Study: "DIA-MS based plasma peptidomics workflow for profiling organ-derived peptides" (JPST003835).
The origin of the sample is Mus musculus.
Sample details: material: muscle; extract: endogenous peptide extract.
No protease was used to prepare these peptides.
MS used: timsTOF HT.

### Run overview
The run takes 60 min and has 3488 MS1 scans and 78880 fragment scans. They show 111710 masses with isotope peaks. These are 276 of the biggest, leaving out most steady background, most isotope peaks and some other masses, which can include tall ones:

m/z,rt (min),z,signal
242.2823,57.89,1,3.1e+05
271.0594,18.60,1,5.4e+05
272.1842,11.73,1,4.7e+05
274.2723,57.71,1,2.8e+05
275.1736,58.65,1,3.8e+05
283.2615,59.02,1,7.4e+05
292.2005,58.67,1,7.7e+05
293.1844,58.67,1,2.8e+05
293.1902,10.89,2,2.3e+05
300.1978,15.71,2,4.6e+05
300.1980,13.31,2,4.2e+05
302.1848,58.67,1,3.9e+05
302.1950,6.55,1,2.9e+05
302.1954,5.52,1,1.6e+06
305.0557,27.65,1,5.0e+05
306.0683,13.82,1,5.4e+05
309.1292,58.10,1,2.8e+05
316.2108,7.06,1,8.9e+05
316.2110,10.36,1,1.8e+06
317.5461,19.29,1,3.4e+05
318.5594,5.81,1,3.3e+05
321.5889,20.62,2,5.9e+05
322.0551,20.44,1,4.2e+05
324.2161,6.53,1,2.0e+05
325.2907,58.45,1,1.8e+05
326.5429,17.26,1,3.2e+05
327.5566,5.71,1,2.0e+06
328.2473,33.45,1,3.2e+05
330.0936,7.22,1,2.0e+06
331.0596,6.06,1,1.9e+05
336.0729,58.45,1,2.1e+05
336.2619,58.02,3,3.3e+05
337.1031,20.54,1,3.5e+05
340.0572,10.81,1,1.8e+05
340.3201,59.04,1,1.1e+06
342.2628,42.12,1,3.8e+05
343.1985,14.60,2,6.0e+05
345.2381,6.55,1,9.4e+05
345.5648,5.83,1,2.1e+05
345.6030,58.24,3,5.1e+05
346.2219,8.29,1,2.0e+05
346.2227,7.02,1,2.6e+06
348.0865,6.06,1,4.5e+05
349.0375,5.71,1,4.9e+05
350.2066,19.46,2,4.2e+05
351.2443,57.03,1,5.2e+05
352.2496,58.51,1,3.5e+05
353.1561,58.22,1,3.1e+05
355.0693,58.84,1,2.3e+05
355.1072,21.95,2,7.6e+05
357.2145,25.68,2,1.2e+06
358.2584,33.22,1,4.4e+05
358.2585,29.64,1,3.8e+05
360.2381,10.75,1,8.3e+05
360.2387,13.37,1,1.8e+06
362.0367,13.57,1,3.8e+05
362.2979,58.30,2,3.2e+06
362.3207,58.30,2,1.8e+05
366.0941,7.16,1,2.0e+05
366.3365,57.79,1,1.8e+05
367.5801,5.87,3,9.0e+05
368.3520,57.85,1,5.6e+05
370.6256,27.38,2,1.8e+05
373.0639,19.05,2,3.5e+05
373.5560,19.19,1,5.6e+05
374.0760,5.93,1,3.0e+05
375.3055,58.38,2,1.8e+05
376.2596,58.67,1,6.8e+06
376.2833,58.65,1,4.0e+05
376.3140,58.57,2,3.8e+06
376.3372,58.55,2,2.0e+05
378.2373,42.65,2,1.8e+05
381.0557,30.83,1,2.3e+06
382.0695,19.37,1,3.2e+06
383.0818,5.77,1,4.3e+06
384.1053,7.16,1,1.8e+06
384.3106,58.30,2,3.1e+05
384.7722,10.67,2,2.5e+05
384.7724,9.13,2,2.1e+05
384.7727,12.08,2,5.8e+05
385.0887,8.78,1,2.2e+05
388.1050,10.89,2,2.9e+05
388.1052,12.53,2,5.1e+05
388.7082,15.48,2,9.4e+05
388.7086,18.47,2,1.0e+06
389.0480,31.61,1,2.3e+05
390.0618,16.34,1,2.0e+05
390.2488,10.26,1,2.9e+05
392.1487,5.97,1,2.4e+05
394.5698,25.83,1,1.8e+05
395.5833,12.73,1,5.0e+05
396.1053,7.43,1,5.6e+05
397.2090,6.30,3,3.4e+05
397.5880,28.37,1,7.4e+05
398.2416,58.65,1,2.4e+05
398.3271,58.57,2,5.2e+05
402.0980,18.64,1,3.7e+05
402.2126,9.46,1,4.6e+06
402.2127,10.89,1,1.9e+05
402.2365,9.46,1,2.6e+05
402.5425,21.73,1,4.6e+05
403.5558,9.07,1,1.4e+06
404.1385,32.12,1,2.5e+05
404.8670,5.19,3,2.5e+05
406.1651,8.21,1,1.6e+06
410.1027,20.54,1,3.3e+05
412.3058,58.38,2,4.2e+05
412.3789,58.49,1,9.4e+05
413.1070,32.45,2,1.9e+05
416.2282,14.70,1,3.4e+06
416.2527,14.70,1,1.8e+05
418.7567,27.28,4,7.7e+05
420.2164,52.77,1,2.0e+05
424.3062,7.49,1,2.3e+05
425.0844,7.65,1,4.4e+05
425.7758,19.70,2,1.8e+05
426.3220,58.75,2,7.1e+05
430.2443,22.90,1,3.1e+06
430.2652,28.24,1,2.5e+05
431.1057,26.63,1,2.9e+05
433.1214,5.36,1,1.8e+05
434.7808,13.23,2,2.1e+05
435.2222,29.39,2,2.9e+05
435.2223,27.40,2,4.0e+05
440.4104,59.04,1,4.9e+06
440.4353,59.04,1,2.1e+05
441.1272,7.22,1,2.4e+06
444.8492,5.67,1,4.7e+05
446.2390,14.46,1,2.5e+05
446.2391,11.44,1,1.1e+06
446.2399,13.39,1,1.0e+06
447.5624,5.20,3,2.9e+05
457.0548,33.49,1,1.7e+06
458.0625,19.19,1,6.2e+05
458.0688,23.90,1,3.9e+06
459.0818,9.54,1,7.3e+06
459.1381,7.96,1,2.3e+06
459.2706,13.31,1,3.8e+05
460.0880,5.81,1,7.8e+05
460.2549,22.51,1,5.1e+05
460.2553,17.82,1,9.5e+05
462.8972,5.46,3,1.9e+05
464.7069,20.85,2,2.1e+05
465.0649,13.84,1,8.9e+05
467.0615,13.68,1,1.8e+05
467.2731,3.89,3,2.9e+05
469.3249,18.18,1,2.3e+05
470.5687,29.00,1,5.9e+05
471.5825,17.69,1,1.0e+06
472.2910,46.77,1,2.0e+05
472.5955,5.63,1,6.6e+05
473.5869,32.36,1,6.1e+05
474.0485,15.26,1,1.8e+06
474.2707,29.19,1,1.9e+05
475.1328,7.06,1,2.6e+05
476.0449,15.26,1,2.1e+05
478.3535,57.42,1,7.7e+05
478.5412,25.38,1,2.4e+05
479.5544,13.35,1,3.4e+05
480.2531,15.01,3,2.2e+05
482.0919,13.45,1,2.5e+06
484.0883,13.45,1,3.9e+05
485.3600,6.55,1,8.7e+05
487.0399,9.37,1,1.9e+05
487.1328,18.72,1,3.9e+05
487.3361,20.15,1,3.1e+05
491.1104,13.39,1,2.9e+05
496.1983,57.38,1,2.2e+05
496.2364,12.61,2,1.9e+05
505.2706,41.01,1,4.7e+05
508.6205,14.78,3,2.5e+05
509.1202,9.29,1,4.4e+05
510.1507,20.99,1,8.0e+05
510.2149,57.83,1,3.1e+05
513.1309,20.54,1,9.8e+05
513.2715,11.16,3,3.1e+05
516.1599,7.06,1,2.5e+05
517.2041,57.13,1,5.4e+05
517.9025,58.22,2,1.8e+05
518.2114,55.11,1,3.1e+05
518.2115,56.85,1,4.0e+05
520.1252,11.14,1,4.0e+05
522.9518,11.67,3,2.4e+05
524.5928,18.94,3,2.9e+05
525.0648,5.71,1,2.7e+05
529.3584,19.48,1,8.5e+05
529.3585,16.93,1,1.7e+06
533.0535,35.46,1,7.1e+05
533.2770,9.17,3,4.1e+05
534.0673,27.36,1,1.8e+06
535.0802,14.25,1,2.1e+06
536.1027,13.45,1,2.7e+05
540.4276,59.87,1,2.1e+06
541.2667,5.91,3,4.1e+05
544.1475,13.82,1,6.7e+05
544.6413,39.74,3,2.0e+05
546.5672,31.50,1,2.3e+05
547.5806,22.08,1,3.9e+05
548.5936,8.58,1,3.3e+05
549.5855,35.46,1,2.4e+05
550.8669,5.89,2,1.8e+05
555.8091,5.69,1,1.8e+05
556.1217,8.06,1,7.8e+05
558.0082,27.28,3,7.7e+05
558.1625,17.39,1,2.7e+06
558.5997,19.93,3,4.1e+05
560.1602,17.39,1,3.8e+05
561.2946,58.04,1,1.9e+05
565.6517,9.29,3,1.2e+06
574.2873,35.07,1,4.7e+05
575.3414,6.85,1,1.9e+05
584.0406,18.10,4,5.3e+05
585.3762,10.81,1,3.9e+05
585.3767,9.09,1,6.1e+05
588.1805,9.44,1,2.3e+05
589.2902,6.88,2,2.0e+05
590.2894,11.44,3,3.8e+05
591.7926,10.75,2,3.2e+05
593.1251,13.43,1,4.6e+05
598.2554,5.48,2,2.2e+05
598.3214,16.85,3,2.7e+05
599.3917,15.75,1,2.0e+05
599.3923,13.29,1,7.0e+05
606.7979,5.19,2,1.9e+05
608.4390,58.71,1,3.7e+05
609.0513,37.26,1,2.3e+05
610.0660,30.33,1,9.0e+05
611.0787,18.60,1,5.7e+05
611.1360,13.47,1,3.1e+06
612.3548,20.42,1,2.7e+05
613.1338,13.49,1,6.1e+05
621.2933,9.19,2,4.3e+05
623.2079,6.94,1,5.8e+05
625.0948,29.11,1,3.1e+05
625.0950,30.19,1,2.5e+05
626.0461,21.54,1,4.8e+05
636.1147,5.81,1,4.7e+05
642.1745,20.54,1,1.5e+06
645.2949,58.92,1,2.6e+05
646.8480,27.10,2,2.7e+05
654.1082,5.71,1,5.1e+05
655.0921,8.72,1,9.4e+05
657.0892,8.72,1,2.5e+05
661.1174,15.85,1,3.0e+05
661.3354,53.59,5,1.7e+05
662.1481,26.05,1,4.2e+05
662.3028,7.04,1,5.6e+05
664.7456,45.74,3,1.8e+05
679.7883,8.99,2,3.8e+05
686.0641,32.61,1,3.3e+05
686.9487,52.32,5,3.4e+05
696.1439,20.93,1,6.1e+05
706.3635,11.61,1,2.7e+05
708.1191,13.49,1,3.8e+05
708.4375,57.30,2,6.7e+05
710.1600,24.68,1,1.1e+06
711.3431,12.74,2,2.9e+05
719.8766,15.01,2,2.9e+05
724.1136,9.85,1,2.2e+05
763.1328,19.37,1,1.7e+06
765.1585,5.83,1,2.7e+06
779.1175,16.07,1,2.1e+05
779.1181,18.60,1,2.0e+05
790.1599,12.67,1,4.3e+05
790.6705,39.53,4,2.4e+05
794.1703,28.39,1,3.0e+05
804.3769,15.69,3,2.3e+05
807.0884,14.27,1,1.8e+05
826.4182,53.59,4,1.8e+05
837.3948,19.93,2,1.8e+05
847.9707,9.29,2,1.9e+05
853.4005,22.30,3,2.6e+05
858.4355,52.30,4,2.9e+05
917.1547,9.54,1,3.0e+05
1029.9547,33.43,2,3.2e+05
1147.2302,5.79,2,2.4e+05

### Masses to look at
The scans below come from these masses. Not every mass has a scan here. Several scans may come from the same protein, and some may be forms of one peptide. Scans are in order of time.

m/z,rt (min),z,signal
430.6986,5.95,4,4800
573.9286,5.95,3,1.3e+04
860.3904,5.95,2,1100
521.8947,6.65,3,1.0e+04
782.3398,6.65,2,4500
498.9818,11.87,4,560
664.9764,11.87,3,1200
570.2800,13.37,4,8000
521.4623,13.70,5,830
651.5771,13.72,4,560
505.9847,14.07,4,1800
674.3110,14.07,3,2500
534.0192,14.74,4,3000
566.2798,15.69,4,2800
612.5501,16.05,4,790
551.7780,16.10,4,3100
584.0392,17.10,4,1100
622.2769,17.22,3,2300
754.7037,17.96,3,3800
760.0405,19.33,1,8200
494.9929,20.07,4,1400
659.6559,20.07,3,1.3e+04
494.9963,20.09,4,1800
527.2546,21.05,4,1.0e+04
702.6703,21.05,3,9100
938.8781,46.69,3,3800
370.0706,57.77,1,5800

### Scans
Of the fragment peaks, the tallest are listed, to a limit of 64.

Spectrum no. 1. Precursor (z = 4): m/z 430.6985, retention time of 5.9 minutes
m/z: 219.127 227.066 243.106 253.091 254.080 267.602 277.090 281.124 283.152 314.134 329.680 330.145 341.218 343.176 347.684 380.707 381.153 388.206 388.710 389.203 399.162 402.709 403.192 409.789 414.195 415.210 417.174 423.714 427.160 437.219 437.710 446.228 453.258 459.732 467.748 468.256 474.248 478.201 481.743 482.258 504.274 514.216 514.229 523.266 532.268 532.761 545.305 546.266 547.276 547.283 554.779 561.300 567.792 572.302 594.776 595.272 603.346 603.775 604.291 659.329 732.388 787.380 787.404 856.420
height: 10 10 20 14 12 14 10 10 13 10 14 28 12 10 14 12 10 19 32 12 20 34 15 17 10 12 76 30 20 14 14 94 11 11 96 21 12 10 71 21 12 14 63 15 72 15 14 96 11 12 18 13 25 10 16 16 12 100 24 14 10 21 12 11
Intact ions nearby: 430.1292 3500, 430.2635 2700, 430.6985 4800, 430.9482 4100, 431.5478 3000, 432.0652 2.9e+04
Peak identities:
243.11 y2 +SH
330.15 y3 +S
417.17 y4 +S
514.23 y5 +P
402.71 b6^2
446.23 b7^2 +S
481.74 b8^2 +A
546.27 b9^2 +E
603.78 b10^2 +D
399.16 y4-18
572.30 b4-17
659.33 b5-17
329.68 b5-18^2
787.38 b6-17
437.22 b7-18^2
437.71 b7-17^2
594.78 b10-18^2
595.27 b10-17^2
Peptide candidates:
- RERFSQSAEDPSSSH 99%
Source protein: Seminal vesicle secretory protein 5 (Svs5, P30933)

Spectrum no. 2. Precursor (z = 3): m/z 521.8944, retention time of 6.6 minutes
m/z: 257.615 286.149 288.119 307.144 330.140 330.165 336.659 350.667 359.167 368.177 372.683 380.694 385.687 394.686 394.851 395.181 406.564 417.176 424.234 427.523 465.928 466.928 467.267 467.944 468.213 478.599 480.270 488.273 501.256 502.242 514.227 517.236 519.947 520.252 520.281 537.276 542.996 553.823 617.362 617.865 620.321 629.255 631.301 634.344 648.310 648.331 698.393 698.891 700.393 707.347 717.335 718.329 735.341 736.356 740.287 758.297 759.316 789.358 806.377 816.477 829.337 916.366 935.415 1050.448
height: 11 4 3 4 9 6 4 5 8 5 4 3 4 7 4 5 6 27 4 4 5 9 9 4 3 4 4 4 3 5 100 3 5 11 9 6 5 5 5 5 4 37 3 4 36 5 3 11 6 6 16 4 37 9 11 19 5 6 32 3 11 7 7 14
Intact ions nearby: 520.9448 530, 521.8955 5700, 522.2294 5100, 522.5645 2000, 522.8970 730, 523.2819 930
Compared with scan 1, the neutral mass is about 156.10 Da lighter. Recurring here: that scan's y3, y4 and y5. Moved by the same mass, divided by the ion's charge: scan 1's b7^2 to 368.18 (b6^2 here), b9^2 to 468.21 (b8^2 here).
Peak identities:
330.14 y3 +SSH
417.18 y4 +S
514.23 y5 +P
257.62 y5^2
629.26 y6 +D
758.30 y7 +E
829.34 y8 +A
916.37 y9 +S
286.15 b2 +ER
520.25 b4 +FS
648.31 b5 +Q
735.34 b6 +S
368.18 b6^2
806.38 b7 +A
935.42 b8 +E
468.21 b8^2
1050.45 b9 +D
740.29 y7-18
502.24 b4-18
717.34 b6-18
718.33 b6-17
359.17 b6-18^2
789.36 b7-17
394.69 b7-18^2
395.18 b7-17^2
707.35 a6
288.12 internal SAE
Peptide candidates:
- ERFSQSAEDPSSSH 99%
Source protein: Seminal vesicle secretory protein 5 (Svs5, P30933)

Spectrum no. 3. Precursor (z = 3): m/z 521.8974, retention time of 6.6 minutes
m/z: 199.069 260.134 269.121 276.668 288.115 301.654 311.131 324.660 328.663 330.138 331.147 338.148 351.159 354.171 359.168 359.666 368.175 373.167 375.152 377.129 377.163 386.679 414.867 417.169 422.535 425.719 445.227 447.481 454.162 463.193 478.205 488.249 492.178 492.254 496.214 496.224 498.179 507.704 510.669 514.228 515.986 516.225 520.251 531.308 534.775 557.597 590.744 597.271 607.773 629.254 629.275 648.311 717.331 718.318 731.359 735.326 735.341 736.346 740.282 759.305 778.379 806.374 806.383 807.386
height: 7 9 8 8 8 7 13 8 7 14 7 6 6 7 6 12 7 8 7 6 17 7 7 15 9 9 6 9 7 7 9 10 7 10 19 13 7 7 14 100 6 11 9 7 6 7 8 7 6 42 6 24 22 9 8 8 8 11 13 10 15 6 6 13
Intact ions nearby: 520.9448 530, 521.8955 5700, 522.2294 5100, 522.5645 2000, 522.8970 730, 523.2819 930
Same precursor as scan 2 and at about the same time. The peaks in common include that scan's b5, b6, b6^2, b7, y3, y4, y5 and y6.
Peak identities:
330.14 y3 +SSH
417.17 y4 +S
514.23 y5 +P
629.25 y6 +D
520.25 b4
648.31 b5 +Q
324.66 b5^2
735.34 b6 +S
368.18 b6^2
806.38 b7 +A
496.21 y5-18
740.28 y7-18
269.12 b2-17
717.33 b6-18
718.32 b6-17
359.17 b6-18^2
359.67 b6-17^2
492.25 a4
516.23 parent-17^3
Peptide candidates:
- ERFSQSAEDPSSSH 99%
Source protein: Seminal vesicle secretory protein 5 (Svs5, P30933)

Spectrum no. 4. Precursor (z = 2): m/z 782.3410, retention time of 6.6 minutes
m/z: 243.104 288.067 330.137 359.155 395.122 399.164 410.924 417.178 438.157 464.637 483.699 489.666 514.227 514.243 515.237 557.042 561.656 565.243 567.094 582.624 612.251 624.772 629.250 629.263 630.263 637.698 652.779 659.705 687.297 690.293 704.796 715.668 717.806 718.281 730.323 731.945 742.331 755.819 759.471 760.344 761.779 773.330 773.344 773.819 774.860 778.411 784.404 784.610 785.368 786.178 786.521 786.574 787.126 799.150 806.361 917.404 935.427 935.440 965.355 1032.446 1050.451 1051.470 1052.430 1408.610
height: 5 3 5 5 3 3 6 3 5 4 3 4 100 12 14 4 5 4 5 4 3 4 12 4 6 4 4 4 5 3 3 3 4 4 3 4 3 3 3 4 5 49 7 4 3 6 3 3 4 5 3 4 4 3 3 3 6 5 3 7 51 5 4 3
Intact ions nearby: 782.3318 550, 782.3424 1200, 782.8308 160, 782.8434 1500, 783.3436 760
The same neutral mass as scan 3, at another charge and at about the same time. The peaks in common include that scan's y3, y4, y5 and y6.
Peak identities:
243.10 y2 +SH
330.14 y3 +S
417.18 y4 +S
514.23 y5 +P
629.25 y6 +D
717.81 y13^2
935.43 b8
1050.45 b9 +D
1408.61 b13
704.80 b13^2
399.16 y4-18
917.40 b8-18
1032.45 b9-18
565.24 b10-18^2
652.78 b12-17^2
773.33 parent-18^2
773.82 parent-17^2
359.16 internal PSSS
Peptide candidates:
- ERFSQSAEDPSSSH 99%
Source protein: Seminal vesicle secretory protein 5 (Svs5, P30933)

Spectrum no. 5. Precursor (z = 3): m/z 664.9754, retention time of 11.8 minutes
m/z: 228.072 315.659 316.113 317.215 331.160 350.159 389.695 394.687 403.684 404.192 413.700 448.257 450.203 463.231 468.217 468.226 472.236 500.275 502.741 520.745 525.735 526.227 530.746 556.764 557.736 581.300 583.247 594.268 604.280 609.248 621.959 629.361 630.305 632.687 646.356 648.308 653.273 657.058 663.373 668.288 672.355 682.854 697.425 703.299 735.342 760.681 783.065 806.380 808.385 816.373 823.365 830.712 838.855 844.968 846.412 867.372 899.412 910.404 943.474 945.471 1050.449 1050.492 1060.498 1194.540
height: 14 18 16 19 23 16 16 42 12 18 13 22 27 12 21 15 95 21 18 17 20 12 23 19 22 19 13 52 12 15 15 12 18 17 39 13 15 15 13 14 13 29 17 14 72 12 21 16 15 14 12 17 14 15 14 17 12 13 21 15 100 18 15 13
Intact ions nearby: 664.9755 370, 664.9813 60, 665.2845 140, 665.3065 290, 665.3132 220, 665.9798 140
Against scan 3, this peptide measures about 429.23 Da heavier. Shared peaks include scan 3's b5, b6 and b7. Moved by the same mass: scan 3's y4 to 846.41 (y8 here), y5 to 943.47 (y9 here).
Peak identities:
317.22 y3 +GIK
448.26 y4 +M
672.36 y6 +SH
846.41 y8 +SS
943.47 y9 +P
472.24 y9^2
594.27 y11^2 +ED
621.96 y17^3
648.31 b5
735.34 b6 +S
806.38 b7 +A
468.22 b8^2 +E
1050.45 b9 +D
525.74 b9^2
838.86 b15^2
867.37 b16^2 +G
463.23 y9-18^2
520.75 y10-18^2
630.31 b5-18
315.66 b5-18^2
394.69 b7-18^2
609.25 b11-17^2
316.11 internal AED
Peptide candidates:
- ERFSQSAEDPSSSHMGIK 99%
Source protein: Seminal vesicle secretory protein 5 (Svs5, P30933)

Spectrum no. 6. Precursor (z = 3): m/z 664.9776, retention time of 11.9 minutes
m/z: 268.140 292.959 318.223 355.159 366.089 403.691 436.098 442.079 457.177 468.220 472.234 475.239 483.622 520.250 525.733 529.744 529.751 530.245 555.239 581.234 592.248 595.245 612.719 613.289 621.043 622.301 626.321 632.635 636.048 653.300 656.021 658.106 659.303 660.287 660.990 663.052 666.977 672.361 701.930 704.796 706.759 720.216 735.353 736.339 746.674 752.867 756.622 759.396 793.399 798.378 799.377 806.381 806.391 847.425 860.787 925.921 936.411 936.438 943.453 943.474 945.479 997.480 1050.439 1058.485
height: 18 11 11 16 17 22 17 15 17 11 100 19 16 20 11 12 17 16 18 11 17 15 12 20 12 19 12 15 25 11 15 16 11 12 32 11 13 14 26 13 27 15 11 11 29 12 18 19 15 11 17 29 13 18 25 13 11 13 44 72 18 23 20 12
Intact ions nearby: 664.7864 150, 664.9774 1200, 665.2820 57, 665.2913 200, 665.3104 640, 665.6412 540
The same precursor as scan 5 and at about the same time. The peaks in common include scan 5's b6, b7, b8^2, b9, b9^2, y6, y9 and y9^2.
Peak identities:
672.36 y6
759.40 y7 +S
943.47 y9 +PS
472.23 y9^2
1058.49 y10 +D
529.75 y10^2
520.25 b4
735.35 b6 +QS
806.38 b7 +A
403.69 b7^2
468.22 b8^2 +E
1050.44 b9 +D
525.73 b9^2
704.80 b13^2
268.14 b2-18
659.30 parent-17^3
Peptide candidates:
- ERFSQSAEDPSSSHMGIK 90%
Source protein: Seminal vesicle secretory protein 5 (Svs5, P30933)

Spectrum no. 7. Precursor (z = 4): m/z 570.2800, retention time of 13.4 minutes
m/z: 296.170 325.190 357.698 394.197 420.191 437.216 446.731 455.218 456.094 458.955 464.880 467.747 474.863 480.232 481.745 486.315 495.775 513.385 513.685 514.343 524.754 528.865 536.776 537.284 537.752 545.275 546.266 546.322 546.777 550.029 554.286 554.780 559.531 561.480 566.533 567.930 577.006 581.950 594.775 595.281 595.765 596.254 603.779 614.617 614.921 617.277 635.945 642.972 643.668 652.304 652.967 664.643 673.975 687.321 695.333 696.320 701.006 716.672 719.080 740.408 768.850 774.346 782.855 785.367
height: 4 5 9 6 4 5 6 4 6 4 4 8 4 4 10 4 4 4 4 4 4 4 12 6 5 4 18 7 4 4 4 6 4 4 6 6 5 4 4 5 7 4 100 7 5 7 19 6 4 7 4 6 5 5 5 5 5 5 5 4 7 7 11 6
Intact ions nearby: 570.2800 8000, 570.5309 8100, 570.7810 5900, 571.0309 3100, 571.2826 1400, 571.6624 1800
Relative to scan 1, the neutral mass is about 558.33 Da heavier. Recurring here: scan 1's b8^2, b9^2 and b10^2.
Peak identities:
357.70 y6^2
536.78 y10^2
481.75 b8^2
546.27 b9^2 +E
603.78 b10^2 +D
652.30 b11^2 +P
782.86 b14^2 +SSS
567.93 b15^3 +H
635.95 b17^3 +M[Oxidation]G
394.20 b6-17^2
437.22 b7-18^2
537.75 b9-17^2
594.78 b10-18^2
774.35 b14-17^2
595.28 b10-18^2 13C
Peptide candidates:
- RERFSQSAEDPSSSHM[Oxidation]GIKI 90%
Source protein: Seminal vesicle secretory protein 5 (Svs5, P30933)

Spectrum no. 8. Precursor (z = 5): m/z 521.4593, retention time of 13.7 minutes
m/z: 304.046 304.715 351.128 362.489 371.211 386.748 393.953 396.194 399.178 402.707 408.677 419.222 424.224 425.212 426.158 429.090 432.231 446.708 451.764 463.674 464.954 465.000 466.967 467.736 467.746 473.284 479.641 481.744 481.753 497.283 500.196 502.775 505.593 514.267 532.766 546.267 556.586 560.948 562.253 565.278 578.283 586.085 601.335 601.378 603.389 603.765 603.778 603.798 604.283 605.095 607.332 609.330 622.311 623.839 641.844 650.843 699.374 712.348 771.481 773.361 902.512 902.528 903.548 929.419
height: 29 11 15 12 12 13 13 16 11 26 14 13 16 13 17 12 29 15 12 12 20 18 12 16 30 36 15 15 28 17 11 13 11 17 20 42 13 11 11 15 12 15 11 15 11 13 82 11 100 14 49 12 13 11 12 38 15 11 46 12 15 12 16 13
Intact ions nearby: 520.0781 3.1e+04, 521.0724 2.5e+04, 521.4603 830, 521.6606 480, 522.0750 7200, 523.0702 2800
Compared with scan 1, this peptide measures about 883.50 Da heavier. Shared peaks include scan 1's b6^2, b8^2, b9^2 and b10^2.
Peak identities:
473.28 y5
601.38 y6 +K
771.48 y8 +GI
902.53 y9 +M
451.76 y9^2
607.33 y12^2 +SSH
650.84 y13^2 +S
699.37 y14^2 +P
402.71 b6^2
481.74 b8^2 +SA
546.27 b9^2 +E
603.78 b10^2 +D
641.84 y13-18^2
604.28 b10^2 13C
Peptide candidates:
- RERFSQSAEDPSSSHMGIKIRAGG 90%
Source protein: Seminal vesicle secretory protein 5 (Svs5, P30933)

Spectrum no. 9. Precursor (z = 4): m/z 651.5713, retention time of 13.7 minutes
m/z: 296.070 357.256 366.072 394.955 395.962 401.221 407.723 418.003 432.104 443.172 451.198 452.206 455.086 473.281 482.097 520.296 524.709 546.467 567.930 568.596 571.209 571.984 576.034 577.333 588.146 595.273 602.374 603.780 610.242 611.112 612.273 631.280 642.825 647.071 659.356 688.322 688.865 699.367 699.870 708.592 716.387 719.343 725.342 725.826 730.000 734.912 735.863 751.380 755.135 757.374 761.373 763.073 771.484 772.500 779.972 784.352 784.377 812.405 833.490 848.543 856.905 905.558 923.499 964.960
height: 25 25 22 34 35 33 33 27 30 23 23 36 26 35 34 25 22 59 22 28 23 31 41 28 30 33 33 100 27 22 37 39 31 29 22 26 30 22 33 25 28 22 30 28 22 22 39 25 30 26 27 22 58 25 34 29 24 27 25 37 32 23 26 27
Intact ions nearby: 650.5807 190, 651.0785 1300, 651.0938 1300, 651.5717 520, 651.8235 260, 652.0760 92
The same neutral mass as scan 8, at another charge and at about the same time. Shared peaks include that scan's b10^2, y5, y8 and y14^2.
Peak identities:
473.28 y5
771.48 y8 +GIK
520.30 y10^2 +HM
699.37 y14^2
603.78 b10^2
567.93 b15^3
812.41 y16-18^2
595.27 b10-17^2
647.07 parent-18^4
699.87 y14^2 13C
Peptide candidates:
- RERFSQSAEDPSSSHMGIKIRAGG 60%
Source protein: Seminal vesicle secretory protein 5 (Svs5, P30933), if the peptide is right

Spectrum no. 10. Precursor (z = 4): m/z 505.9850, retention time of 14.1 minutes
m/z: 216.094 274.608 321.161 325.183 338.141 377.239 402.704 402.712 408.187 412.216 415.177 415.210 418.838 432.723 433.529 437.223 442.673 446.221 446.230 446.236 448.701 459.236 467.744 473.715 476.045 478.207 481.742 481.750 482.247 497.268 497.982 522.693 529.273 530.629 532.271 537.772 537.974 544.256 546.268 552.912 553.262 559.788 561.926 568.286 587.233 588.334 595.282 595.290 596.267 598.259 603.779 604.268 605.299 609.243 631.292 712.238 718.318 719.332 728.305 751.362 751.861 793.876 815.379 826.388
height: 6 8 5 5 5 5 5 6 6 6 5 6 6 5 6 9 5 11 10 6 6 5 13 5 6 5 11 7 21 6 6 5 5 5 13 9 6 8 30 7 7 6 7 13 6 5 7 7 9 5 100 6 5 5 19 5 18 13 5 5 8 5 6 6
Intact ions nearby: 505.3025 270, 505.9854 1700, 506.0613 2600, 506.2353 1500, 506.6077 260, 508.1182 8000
Compared with scan 1, the neutral mass is about 301.15 Da heavier. Shared peaks include that scan's b6^2, b7^2, b8^2, b9^2 and b10^2. Shifted by that mass: that scan's y2 to 544.26 (y5 here), y3 to 631.29 (y6 here), y4 to 718.32 (y7 here), y5 to 815.38 (y8 here).
Peak identities:
544.26 y5
631.29 y6 +S
718.32 y7 +S
815.38 y8 +P
408.19 y8^2
402.71 b6^2
446.22 b7^2 +S
481.74 b8^2 +A
546.27 b9^2 +E
603.78 b10^2 +D
437.22 b7-18^2
Peptide candidates:
- RERFSQSAEDPSSSHMGI 90%
Source protein: Seminal vesicle secretory protein 5 (Svs5, P30933)

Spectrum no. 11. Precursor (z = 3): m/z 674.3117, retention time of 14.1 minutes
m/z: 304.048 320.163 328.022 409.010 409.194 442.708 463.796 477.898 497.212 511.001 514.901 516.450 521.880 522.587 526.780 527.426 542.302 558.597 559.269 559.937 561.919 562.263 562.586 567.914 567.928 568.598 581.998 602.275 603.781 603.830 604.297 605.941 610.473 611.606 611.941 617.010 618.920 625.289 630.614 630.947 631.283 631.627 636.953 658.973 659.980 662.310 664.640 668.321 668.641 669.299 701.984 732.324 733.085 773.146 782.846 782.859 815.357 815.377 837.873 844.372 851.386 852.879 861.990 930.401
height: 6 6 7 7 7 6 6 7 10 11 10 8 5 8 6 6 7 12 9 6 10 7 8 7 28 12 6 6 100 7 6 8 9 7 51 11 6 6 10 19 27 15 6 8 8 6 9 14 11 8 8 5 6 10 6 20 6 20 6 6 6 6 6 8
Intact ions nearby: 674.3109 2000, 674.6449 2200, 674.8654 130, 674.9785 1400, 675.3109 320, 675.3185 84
Same neutral mass as scan 10, at another charge and at about the same time. Shared peaks include scan 10's b10^2, y6 and y8.
Peak identities:
320.16 y3 +MGI
631.28 y6 +SSH
815.38 y8 +PS
930.40 y9 +D
603.78 b10^2
782.86 b14^2
851.39 b15^2 +H
668.64 parent-17^3
Peptide candidates:
- RERFSQSAEDPSSSHMGI 90%
Source protein: Seminal vesicle secretory protein 5 (Svs5, P30933)

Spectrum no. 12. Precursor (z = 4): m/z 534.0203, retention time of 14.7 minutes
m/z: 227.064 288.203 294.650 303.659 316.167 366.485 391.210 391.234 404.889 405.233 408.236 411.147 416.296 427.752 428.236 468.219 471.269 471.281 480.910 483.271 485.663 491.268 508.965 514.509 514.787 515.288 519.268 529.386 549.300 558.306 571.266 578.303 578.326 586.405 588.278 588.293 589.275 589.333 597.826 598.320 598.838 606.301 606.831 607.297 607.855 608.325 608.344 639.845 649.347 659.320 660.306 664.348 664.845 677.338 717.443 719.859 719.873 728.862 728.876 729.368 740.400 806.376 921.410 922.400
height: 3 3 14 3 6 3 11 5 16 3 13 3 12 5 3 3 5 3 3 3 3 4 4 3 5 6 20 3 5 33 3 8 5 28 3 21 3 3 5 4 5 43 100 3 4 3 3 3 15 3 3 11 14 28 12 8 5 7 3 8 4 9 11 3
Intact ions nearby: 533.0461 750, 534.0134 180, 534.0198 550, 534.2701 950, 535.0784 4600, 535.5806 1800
Peak identities:
288.20 y2 +IR
416.30 y3 +K
529.39 y4 +I
586.41 y5 +G
717.44 y6 +M
427.75 y7^2 +H
471.27 y8^2 +S
514.79 y9^2 +S
558.31 y10^2 +S
606.83 y11^2 +P
404.89 y11^3
664.35 y12^2 +D
728.86 y13^2 +E
391.21 b3 +RFS
519.27 b4 +Q
606.30 b5 +S
303.66 b5^2
677.34 b6 +A
806.38 b7 +E
921.41 b8 +D
549.30 y10-18^2
597.83 y11-18^2
598.32 y11-17^2
719.86 y13-18^2
588.29 b5-18
589.28 b5-17
294.65 b5-18^2
659.32 b6-18
660.31 b6-17
578.30 a5
649.35 a6
515.29 y9^2 13C
664.85 y12^2 13C
729.37 y13^2 13C
Peptide candidates:
- RFSQSAEDPSSSHMGIKIR 99%
Source protein: Seminal vesicle secretory protein 5 (Svs5, P30933)

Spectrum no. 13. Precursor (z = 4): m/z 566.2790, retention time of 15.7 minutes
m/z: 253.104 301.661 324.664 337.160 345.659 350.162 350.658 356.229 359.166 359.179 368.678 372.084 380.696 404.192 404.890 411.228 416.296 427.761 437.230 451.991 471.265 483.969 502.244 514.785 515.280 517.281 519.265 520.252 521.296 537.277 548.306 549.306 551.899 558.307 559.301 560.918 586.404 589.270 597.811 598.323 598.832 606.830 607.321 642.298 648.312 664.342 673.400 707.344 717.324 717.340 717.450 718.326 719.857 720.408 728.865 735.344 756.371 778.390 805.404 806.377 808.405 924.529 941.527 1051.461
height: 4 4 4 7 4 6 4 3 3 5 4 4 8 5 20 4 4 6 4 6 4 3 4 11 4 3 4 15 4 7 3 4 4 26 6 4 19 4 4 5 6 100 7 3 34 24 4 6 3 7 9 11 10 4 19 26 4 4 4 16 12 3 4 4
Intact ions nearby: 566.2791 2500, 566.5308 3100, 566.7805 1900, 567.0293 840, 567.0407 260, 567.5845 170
Against scan 12, this peptide measures about 129.03 Da heavier. The peaks in common include that scan's y7^2, y8^2, y9^2, y10^2, y11^2, y11^3, y12^2 and y13^2. Moved by the same mass: scan 12's b3 to 520.25 (b4 here), b4 to 648.31 (b5 here), b5 to 735.34 (b6 here), b6 to 806.38 (b7 here).
Peak identities:
416.30 y3 +KIR
586.40 y5 +GI
717.45 y6 +M
427.76 y7^2 +H
941.53 y8 +S
471.27 y8^2
514.79 y9^2 +S
558.31 y10^2 +S
606.83 y11^2 +P
404.89 y11^3
664.34 y12^2 +D
728.87 y13^2 +E
520.25 b4
648.31 b5 +Q
324.66 b5^2
735.34 b6 +S
806.38 b7 +A
549.31 y10-18^2
598.32 y11-17^2
719.86 y13-18^2
502.24 b4-18
717.32 b6-18
718.33 b6-17
359.17 b6-18^2
707.34 a6
778.39 a7
519.27 internal RFSQ
Peptide candidates:
- ERFSQSAEDPSSSHMGIKIR 99%
Source protein: Seminal vesicle secretory protein 5 (Svs5, P30933)

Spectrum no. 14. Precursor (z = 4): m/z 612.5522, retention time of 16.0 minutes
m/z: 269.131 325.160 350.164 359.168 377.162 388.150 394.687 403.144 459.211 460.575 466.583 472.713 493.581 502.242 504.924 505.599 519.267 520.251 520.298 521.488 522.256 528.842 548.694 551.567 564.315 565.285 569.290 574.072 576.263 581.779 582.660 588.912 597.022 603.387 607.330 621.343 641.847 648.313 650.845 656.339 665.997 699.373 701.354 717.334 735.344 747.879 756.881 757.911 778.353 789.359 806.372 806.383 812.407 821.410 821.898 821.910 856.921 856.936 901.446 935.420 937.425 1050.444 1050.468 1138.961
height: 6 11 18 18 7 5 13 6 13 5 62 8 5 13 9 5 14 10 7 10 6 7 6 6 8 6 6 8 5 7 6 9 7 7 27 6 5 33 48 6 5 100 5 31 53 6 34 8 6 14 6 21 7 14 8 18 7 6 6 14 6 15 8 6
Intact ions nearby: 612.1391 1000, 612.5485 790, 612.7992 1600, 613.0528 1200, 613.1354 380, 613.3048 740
Relative to scan 8, this peptide measures about 156.08 Da lighter. The peaks in common include scan 8's y12^2, y13^2 and y14^2.
Peak identities:
520.30 y10^2
607.33 y12^2 +SS
650.85 y13^2 +S
699.37 y14^2 +P
466.58 y14^3
756.88 y15^2 +D
504.92 y15^3
821.41 y16^2 +E
856.92 y17^2 +A
520.25 b4
648.31 b5 +Q
735.34 b6 +S
806.38 b7 +A
935.42 b8 +E
1050.44 b9 +D
641.85 y13-18^2
747.88 y15-18^2
812.41 y16-18^2
502.24 b4-18
717.33 b6-18
359.17 b6-18^2
789.36 b7-17
394.69 b7-18^2
459.21 b8-18^2
403.14 internal SAED
519.27 internal RFSQ
821.91 y16^2 13C
Peptide candidates:
- ERFSQSAEDPSSSHMGIKIRAGG 90%
Source protein: Seminal vesicle secretory protein 5 (Svs5, P30933)

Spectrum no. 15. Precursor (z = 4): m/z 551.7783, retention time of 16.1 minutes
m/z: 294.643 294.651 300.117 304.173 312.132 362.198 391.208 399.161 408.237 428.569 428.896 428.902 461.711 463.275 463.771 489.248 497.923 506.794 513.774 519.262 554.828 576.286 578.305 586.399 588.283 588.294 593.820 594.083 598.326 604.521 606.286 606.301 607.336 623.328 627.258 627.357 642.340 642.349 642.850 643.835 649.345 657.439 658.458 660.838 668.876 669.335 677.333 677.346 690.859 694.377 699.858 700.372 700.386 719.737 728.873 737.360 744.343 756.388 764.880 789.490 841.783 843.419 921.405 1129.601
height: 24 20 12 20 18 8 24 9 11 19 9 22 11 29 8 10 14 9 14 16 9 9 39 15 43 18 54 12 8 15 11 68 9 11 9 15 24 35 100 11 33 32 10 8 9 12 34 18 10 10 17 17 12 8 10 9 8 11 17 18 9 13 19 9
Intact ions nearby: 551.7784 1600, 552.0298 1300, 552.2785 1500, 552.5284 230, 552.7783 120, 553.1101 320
Compared with scan 12, the neutral mass is about 71.03 Da heavier. Recurring here: that scan's b3, b4, b5, b6 and b8. Shifted by that mass, divided by the ion's charge: that scan's y5 to 657.44 (y6 here), y7^2 to 463.28 (y8^2 here), y8^2 to 506.79 (y9^2 here), y10^2 to 593.82 (y11^2 here), y11^2 to 642.35 (y12^2 here).
Peak identities:
657.44 y6
463.28 y8^2 +HM
506.79 y9^2 +S
593.82 y11^2 +SS
642.35 y12^2 +P
428.57 y12^3
699.86 y13^2 +D
843.42 y16^2 +SAE
304.17 b2 +RF
391.21 b3 +S
519.26 b4 +Q
606.30 b5 +S
677.33 b6 +A
921.41 b8 +ED
690.86 y13-18^2
588.29 b5-18
294.65 b5-18^2
578.31 a5
649.35 a6
300.12 internal DPS
312.13 internal SSH
399.16 internal SSSH
627.26 internal PSSSHM
428.90 y12^3 13C
Peptide candidates:
- RFSQSAEDPSSSHMGIKIRA 99%
Source protein: Seminal vesicle secretory protein 5 (Svs5, P30933)

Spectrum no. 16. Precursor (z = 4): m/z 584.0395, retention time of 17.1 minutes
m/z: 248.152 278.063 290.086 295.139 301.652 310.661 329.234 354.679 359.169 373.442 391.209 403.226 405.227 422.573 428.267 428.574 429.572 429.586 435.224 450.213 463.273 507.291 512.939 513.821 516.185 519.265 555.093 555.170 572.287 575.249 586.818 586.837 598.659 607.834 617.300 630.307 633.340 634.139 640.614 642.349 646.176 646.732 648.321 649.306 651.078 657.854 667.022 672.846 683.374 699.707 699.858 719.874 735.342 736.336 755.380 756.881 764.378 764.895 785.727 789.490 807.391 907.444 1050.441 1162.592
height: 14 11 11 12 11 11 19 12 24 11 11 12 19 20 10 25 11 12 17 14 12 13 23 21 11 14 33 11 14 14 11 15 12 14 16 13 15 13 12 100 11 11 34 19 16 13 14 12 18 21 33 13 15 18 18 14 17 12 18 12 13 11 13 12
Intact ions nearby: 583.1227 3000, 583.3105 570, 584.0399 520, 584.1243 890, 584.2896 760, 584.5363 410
Compared with scan 13, this peptide measures about 71.04 Da heavier. Recurring here: that scan's b5 and b6. Shifted by that mass, divided by the ion's charge: scan 13's y7^2 to 463.27 (y8^2 here), y11^2 to 642.35 (y12^2 here), y11^3 to 428.57 (y12^3 here), y12^2 to 699.86 (y13^2 here), y13^2 to 764.38 (y14^2 here).
Peak identities:
463.27 y8^2
642.35 y12^2
428.57 y12^3
699.86 y13^2 +D
764.38 y14^2 +E
907.44 y17^2 +QSA
648.32 b5
735.34 b6 +S
1050.44 b9 +AED
633.34 y12-18^2
755.38 y14-18^2
630.31 b5-18
359.17 b6-18^2
405.23 a3
391.21 internal RFS
519.27 internal RFSQ
Peptide candidates:
- ERFSQSAEDPSSSHMGIKIRA 90%
Source protein: Seminal vesicle secretory protein 5 (Svs5, P30933)

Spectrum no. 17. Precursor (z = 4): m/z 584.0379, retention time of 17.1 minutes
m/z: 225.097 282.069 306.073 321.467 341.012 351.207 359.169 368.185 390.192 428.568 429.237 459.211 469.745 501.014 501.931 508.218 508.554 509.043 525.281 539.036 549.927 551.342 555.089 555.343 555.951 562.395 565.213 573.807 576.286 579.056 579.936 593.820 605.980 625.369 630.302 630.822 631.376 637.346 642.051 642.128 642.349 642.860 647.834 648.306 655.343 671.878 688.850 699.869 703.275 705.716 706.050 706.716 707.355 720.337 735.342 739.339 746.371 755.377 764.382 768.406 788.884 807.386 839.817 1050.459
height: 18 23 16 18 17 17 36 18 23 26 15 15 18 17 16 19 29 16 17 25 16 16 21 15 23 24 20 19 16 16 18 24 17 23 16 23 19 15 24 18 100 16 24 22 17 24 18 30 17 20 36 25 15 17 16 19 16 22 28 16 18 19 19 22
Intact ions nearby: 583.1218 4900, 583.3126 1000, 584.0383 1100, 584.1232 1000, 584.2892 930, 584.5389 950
The same precursor as scan 16 and at about the same time. The peaks in common include that scan's b5, b6, b9, y12^2, y12^3, y13^2 and y14^2.
Peak identities:
593.82 y11^2
642.35 y12^2 +P
428.57 y12^3
699.87 y13^2 +D
764.38 y14^2 +E
648.31 b5
735.34 b6 +S
1050.46 b9 +AED
755.38 y14-18^2
630.30 b5-18
359.17 b6-18^2
459.21 b8-18^2
Peptide candidates:
- ERFSQSAEDPSSSHMGIKIRA 90%
Source protein: Seminal vesicle secretory protein 5 (Svs5, P30933)

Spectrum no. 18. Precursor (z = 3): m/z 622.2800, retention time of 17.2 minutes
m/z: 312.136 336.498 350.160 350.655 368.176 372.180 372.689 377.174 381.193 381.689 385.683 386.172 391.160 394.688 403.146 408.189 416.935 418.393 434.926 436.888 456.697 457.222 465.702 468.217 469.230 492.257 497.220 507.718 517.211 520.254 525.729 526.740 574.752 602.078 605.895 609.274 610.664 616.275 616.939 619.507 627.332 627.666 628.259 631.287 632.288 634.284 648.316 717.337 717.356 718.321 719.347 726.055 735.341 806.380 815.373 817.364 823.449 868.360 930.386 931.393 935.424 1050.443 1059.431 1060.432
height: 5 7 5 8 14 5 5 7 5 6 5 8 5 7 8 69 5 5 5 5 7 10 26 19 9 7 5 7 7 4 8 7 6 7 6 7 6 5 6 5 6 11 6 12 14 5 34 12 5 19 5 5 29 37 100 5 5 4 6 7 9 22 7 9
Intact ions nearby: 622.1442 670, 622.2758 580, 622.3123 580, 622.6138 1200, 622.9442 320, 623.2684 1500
Against scan 5, this peptide measures about 128.09 Da lighter. Shared peaks include that scan's b5, b6, b7, b8^2, b9 and b9^2. Shifted by that mass, divided by the ion's charge: scan 5's y8 to 718.32 (y7 here), y9 to 815.37 (y8 here), y9^2 to 408.19 (y8^2 here).
Peak identities:
457.22 y4
631.29 y6 +SS
718.32 y7 +S
815.37 y8 +P
408.19 y8^2
930.39 y9 +D
465.70 y9^2
1059.43 y10 +E
520.25 b4
648.32 b5 +Q
735.34 b6 +S
368.18 b6^2
806.38 b7 +A
935.42 b8 +E
468.22 b8^2
1050.44 b9 +D
525.73 b9^2
350.66 y7-18^2
456.70 y9-18^2
717.34 b6-18
394.69 b7-18^2
517.21 b9-17^2
492.26 a4
616.28 parent-18^3
403.15 internal SAED
931.39 y9 13C
Peptide candidates:
- ERFSQSAEDPSSSHMGI 99%
Source protein: Seminal vesicle secretory protein 5 (Svs5, P30933)

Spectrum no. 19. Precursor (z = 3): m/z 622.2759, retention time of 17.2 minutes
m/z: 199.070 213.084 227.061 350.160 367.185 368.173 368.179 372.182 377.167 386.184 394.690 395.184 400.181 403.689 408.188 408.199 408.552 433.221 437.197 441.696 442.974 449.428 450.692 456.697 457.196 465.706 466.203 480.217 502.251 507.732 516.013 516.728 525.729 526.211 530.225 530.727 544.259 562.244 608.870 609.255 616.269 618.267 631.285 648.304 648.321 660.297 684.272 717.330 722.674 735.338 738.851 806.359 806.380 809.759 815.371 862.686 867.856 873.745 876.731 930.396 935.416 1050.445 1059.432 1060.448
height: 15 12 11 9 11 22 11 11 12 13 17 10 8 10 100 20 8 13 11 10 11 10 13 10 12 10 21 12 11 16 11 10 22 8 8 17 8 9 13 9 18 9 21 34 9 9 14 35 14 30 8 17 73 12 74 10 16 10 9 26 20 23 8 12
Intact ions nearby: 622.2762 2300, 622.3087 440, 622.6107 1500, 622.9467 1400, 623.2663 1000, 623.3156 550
Same precursor as scan 18 and at about the same time. Shared peaks include that scan's b9, b9^2, y6, y8, y8^2, y9, y9^2 and y10.
Peak identities:
544.26 y5
631.29 y6 +S
815.37 y8 +PS
408.19 y8^2
930.40 y9 +D
465.71 y9^2
1059.43 y10 +E
530.23 y10^2
609.26 y12^2 +SA
433.22 b3 +ERF
648.30 b5 +SQ
735.34 b6 +S
368.17 b6^2
806.38 b7 +A
403.69 b7^2
935.42 b8 +E
1050.45 b9 +D
525.73 b9^2
456.70 y9-18^2
717.33 b6-18
394.69 b7-18^2
395.18 b7-17^2
516.73 b9-18^2
616.27 parent-18^3
Peptide candidates:
- ERFSQSAEDPSSSHMGI 99%
Source protein: Seminal vesicle secretory protein 5 (Svs5, P30933)

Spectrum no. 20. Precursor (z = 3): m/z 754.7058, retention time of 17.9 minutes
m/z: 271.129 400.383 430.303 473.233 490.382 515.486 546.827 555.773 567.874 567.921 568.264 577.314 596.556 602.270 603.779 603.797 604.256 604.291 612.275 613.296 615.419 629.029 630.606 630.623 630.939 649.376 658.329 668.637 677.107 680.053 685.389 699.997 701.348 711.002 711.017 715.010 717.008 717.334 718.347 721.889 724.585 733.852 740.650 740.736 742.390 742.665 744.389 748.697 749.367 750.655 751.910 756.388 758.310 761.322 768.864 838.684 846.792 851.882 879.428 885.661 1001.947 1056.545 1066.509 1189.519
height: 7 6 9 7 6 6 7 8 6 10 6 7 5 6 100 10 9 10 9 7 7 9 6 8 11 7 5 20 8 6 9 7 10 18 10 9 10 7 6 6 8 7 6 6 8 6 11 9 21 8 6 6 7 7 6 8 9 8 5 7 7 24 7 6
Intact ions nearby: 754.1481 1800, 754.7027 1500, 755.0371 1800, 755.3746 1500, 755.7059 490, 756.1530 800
Peak identities:
430.30 y4
1056.55 y10
603.78 b10^2
1001.95 b18^2
658.33 b5-18
473.23 b8-17^2
1189.52 b10-17
748.70 parent-18^3
Peptide candidates:
- RERFSQSAEDPSSSHMGIKI 60%
Source protein: Seminal vesicle secretory protein 5 (Svs5, P30933), if the peptide is right

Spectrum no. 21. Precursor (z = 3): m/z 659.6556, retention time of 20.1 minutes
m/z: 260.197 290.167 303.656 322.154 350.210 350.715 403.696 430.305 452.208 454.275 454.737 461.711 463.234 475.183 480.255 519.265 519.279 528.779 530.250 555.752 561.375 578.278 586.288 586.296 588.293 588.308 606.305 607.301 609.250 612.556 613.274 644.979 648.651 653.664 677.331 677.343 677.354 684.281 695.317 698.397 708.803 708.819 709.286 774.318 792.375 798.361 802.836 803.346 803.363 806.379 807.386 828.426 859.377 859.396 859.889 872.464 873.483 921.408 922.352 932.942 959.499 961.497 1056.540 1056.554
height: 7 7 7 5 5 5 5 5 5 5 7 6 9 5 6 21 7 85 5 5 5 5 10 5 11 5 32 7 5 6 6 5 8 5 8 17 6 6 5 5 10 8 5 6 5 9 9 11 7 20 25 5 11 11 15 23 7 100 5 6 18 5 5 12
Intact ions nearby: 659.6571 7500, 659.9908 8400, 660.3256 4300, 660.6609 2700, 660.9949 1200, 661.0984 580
Against scan 12, the neutral mass is about 156.11 Da lighter. Recurring here: scan 12's b4, b5, b5^2, b6, b7 and b8. Shifted by that mass, divided by the ion's charge: scan 12's y5 to 430.31 (y4 here), y10^2 to 480.26 (y9^2 here), y11^2 to 528.78 (y10^2 here), y12^2 to 586.30 (y11^2 here).
Peak identities:
260.20 y2 +KI
430.31 y4 +GI
698.40 y6 +HM
872.46 y8 +SS
959.50 y9 +S
480.26 y9^2
1056.55 y10 +P
528.78 y10^2
586.30 y11^2 +D
519.27 b4
606.31 b5 +S
303.66 b5^2
677.33 b6 +A
806.38 b7 +E
403.70 b7^2
921.41 b8 +D
708.80 b13^2
774.32 b14^2 +M
802.84 b15^2 +G
859.38 b16^2 +I
588.29 b5-18
452.21 b8-18^2
653.66 parent-18^3
Peptide candidates:
- RFSQSAEDPSSSHMGIKI 99%
Source protein: Seminal vesicle secretory protein 5 (Svs5, P30933)

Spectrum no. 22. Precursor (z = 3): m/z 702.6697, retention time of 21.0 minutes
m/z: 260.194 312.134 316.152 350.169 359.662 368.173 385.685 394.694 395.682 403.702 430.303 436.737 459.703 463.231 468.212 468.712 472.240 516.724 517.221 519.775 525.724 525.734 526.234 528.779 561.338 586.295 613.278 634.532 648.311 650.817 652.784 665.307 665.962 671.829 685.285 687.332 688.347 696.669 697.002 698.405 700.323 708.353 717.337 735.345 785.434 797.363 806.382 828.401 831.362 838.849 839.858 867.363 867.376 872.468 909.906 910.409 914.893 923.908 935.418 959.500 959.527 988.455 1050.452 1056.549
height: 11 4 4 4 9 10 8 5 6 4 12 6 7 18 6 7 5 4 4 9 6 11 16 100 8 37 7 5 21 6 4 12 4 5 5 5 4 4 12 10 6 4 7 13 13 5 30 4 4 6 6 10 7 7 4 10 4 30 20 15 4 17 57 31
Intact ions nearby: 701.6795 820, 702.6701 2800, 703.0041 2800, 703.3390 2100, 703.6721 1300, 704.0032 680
Against scan 6, the neutral mass is about 113.08 Da heavier. Shared peaks include scan 6's b6, b7, b8^2, b9 and b9^2. Shifted by that mass, divided by the ion's charge: that scan's y6 to 785.43 (y7 here), y7 to 872.47 (y8 here), y9 to 1056.55 (y10 here), y9^2 to 528.78 (y10^2 here), y10^2 to 586.30 (y11^2 here).
Peak identities:
260.19 y2 +KI
430.30 y4 +GI
561.34 y5 +M
698.41 y6 +H
785.43 y7 +S
872.47 y8 +S
436.74 y8^2
959.50 y9 +S
1056.55 y10 +P
528.78 y10^2
586.30 y11^2 +D
650.82 y12^2 +E
648.31 b5
735.35 b6 +S
368.17 b6^2
806.38 b7 +A
935.42 b8 +E
468.21 b8^2
1050.45 b9 +D
525.72 b9^2
838.85 b15^2
867.36 b16^2 +G
923.91 b17^2 +I
519.78 y10-18^2
828.40 y16-18^2
316.15 b5-17^2
717.34 b6-18
359.66 b6-17^2
394.69 b7-18^2
459.70 b8-17^2
516.72 b9-18^2
517.22 b9-17^2
652.78 b12-17^2
914.89 b17-18^2
696.67 parent-18^3
697.00 parent-17^3
Peptide candidates:
- ERFSQSAEDPSSSHMGIKI 99%
Source protein: Seminal vesicle secretory protein 5 (Svs5, P30933)

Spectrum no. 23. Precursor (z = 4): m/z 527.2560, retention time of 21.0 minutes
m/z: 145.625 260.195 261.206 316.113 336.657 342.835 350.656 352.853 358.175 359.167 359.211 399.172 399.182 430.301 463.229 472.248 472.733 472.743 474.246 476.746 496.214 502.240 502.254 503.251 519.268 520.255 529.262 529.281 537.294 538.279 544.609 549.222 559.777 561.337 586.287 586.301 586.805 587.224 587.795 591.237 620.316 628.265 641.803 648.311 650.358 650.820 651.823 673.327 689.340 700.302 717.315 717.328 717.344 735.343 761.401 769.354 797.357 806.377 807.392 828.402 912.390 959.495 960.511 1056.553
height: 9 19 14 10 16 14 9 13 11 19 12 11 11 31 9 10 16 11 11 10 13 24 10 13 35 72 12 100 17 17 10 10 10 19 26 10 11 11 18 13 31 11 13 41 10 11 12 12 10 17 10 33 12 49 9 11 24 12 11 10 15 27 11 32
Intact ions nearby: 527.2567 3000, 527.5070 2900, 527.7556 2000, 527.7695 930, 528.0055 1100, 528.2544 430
Same neutral mass as scan 22, in a different charge state and at about the same time. The peaks in common include scan 22's b7, y2, y4, y5, y9, y10, y11^2 and y12^2.
Peak identities:
260.20 y2 +KI
430.30 y4 +GI
561.34 y5 +M
959.50 y9
1056.55 y10 +P
352.85 y10^3
586.29 y11^2 +D
650.82 y12^2 +E
520.26 b4
648.31 b5 +Q
735.34 b6 +S
806.38 b7 +A
641.80 y12-18^2
828.40 y16-18^2
502.24 b4-18
717.33 b6-18
359.17 b6-18^2
620.32 a5
316.11 internal AED
496.21 internal PSSSH
519.27 internal RFSQ
Peptide candidates:
- ERFSQSAEDPSSSHMGIKI 99%
Source protein: Seminal vesicle secretory protein 5 (Svs5, P30933)

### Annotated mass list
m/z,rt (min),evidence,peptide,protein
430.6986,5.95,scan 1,RERFSQSAEDPSSSH,Svs5
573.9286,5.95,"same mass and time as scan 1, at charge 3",RERFSQSAEDPSSSH,Svs5
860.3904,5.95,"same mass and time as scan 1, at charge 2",RERFSQSAEDPSSSH,Svs5
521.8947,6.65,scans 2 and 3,ERFSQSAEDPSSSH,Svs5
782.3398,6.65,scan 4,ERFSQSAEDPSSSH,Svs5
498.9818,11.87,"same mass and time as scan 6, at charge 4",ERFSQSAEDPSSSHMGIK,Svs5
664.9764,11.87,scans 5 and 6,ERFSQSAEDPSSSHMGIK,Svs5
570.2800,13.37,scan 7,RERFSQSAEDPSSSHM[Oxidation]GIKI,Svs5
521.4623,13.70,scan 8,RERFSQSAEDPSSSHMGIKIRAGG,Svs5
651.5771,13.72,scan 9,RERFSQSAEDPSSSHMGIKIRAGG (uncertain),"Svs5, if the peptide is right"
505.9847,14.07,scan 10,RERFSQSAEDPSSSHMGI,Svs5
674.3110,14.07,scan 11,RERFSQSAEDPSSSHMGI,Svs5
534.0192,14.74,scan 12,RFSQSAEDPSSSHMGIKIR,Svs5
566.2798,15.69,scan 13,ERFSQSAEDPSSSHMGIKIR,Svs5
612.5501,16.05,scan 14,ERFSQSAEDPSSSHMGIKIRAGG,Svs5
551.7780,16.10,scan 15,RFSQSAEDPSSSHMGIKIRA,Svs5
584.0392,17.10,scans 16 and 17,ERFSQSAEDPSSSHMGIKIRA,Svs5
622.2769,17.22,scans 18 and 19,ERFSQSAEDPSSSHMGI,Svs5
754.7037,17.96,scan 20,RERFSQSAEDPSSSHMGIKI (uncertain),"Svs5, if the peptide is right"
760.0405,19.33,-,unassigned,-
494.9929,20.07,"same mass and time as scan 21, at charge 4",RFSQSAEDPSSSHMGIKI,Svs5
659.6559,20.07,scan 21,RFSQSAEDPSSSHMGIKI,Svs5
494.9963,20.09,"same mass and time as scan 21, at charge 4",RFSQSAEDPSSSHMGIKI,Svs5
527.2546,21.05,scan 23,ERFSQSAEDPSSSHMGIKI,Svs5
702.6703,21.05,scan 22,ERFSQSAEDPSSSHMGIKI,Svs5
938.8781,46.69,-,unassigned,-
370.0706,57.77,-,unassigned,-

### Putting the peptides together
- Scans 1, 2, 3, 4, 5, 6, 7, 8, 10, 11, 12, 13, 14, 15, 16, 17, 18, 19, 21, 22 and 23: 14 peptides of Seminal vesicle secretory protein 5 (Svs5, P30933). These scans cover residues 23-46 of its 122 residues. Scans 9 and 20 may belong here too.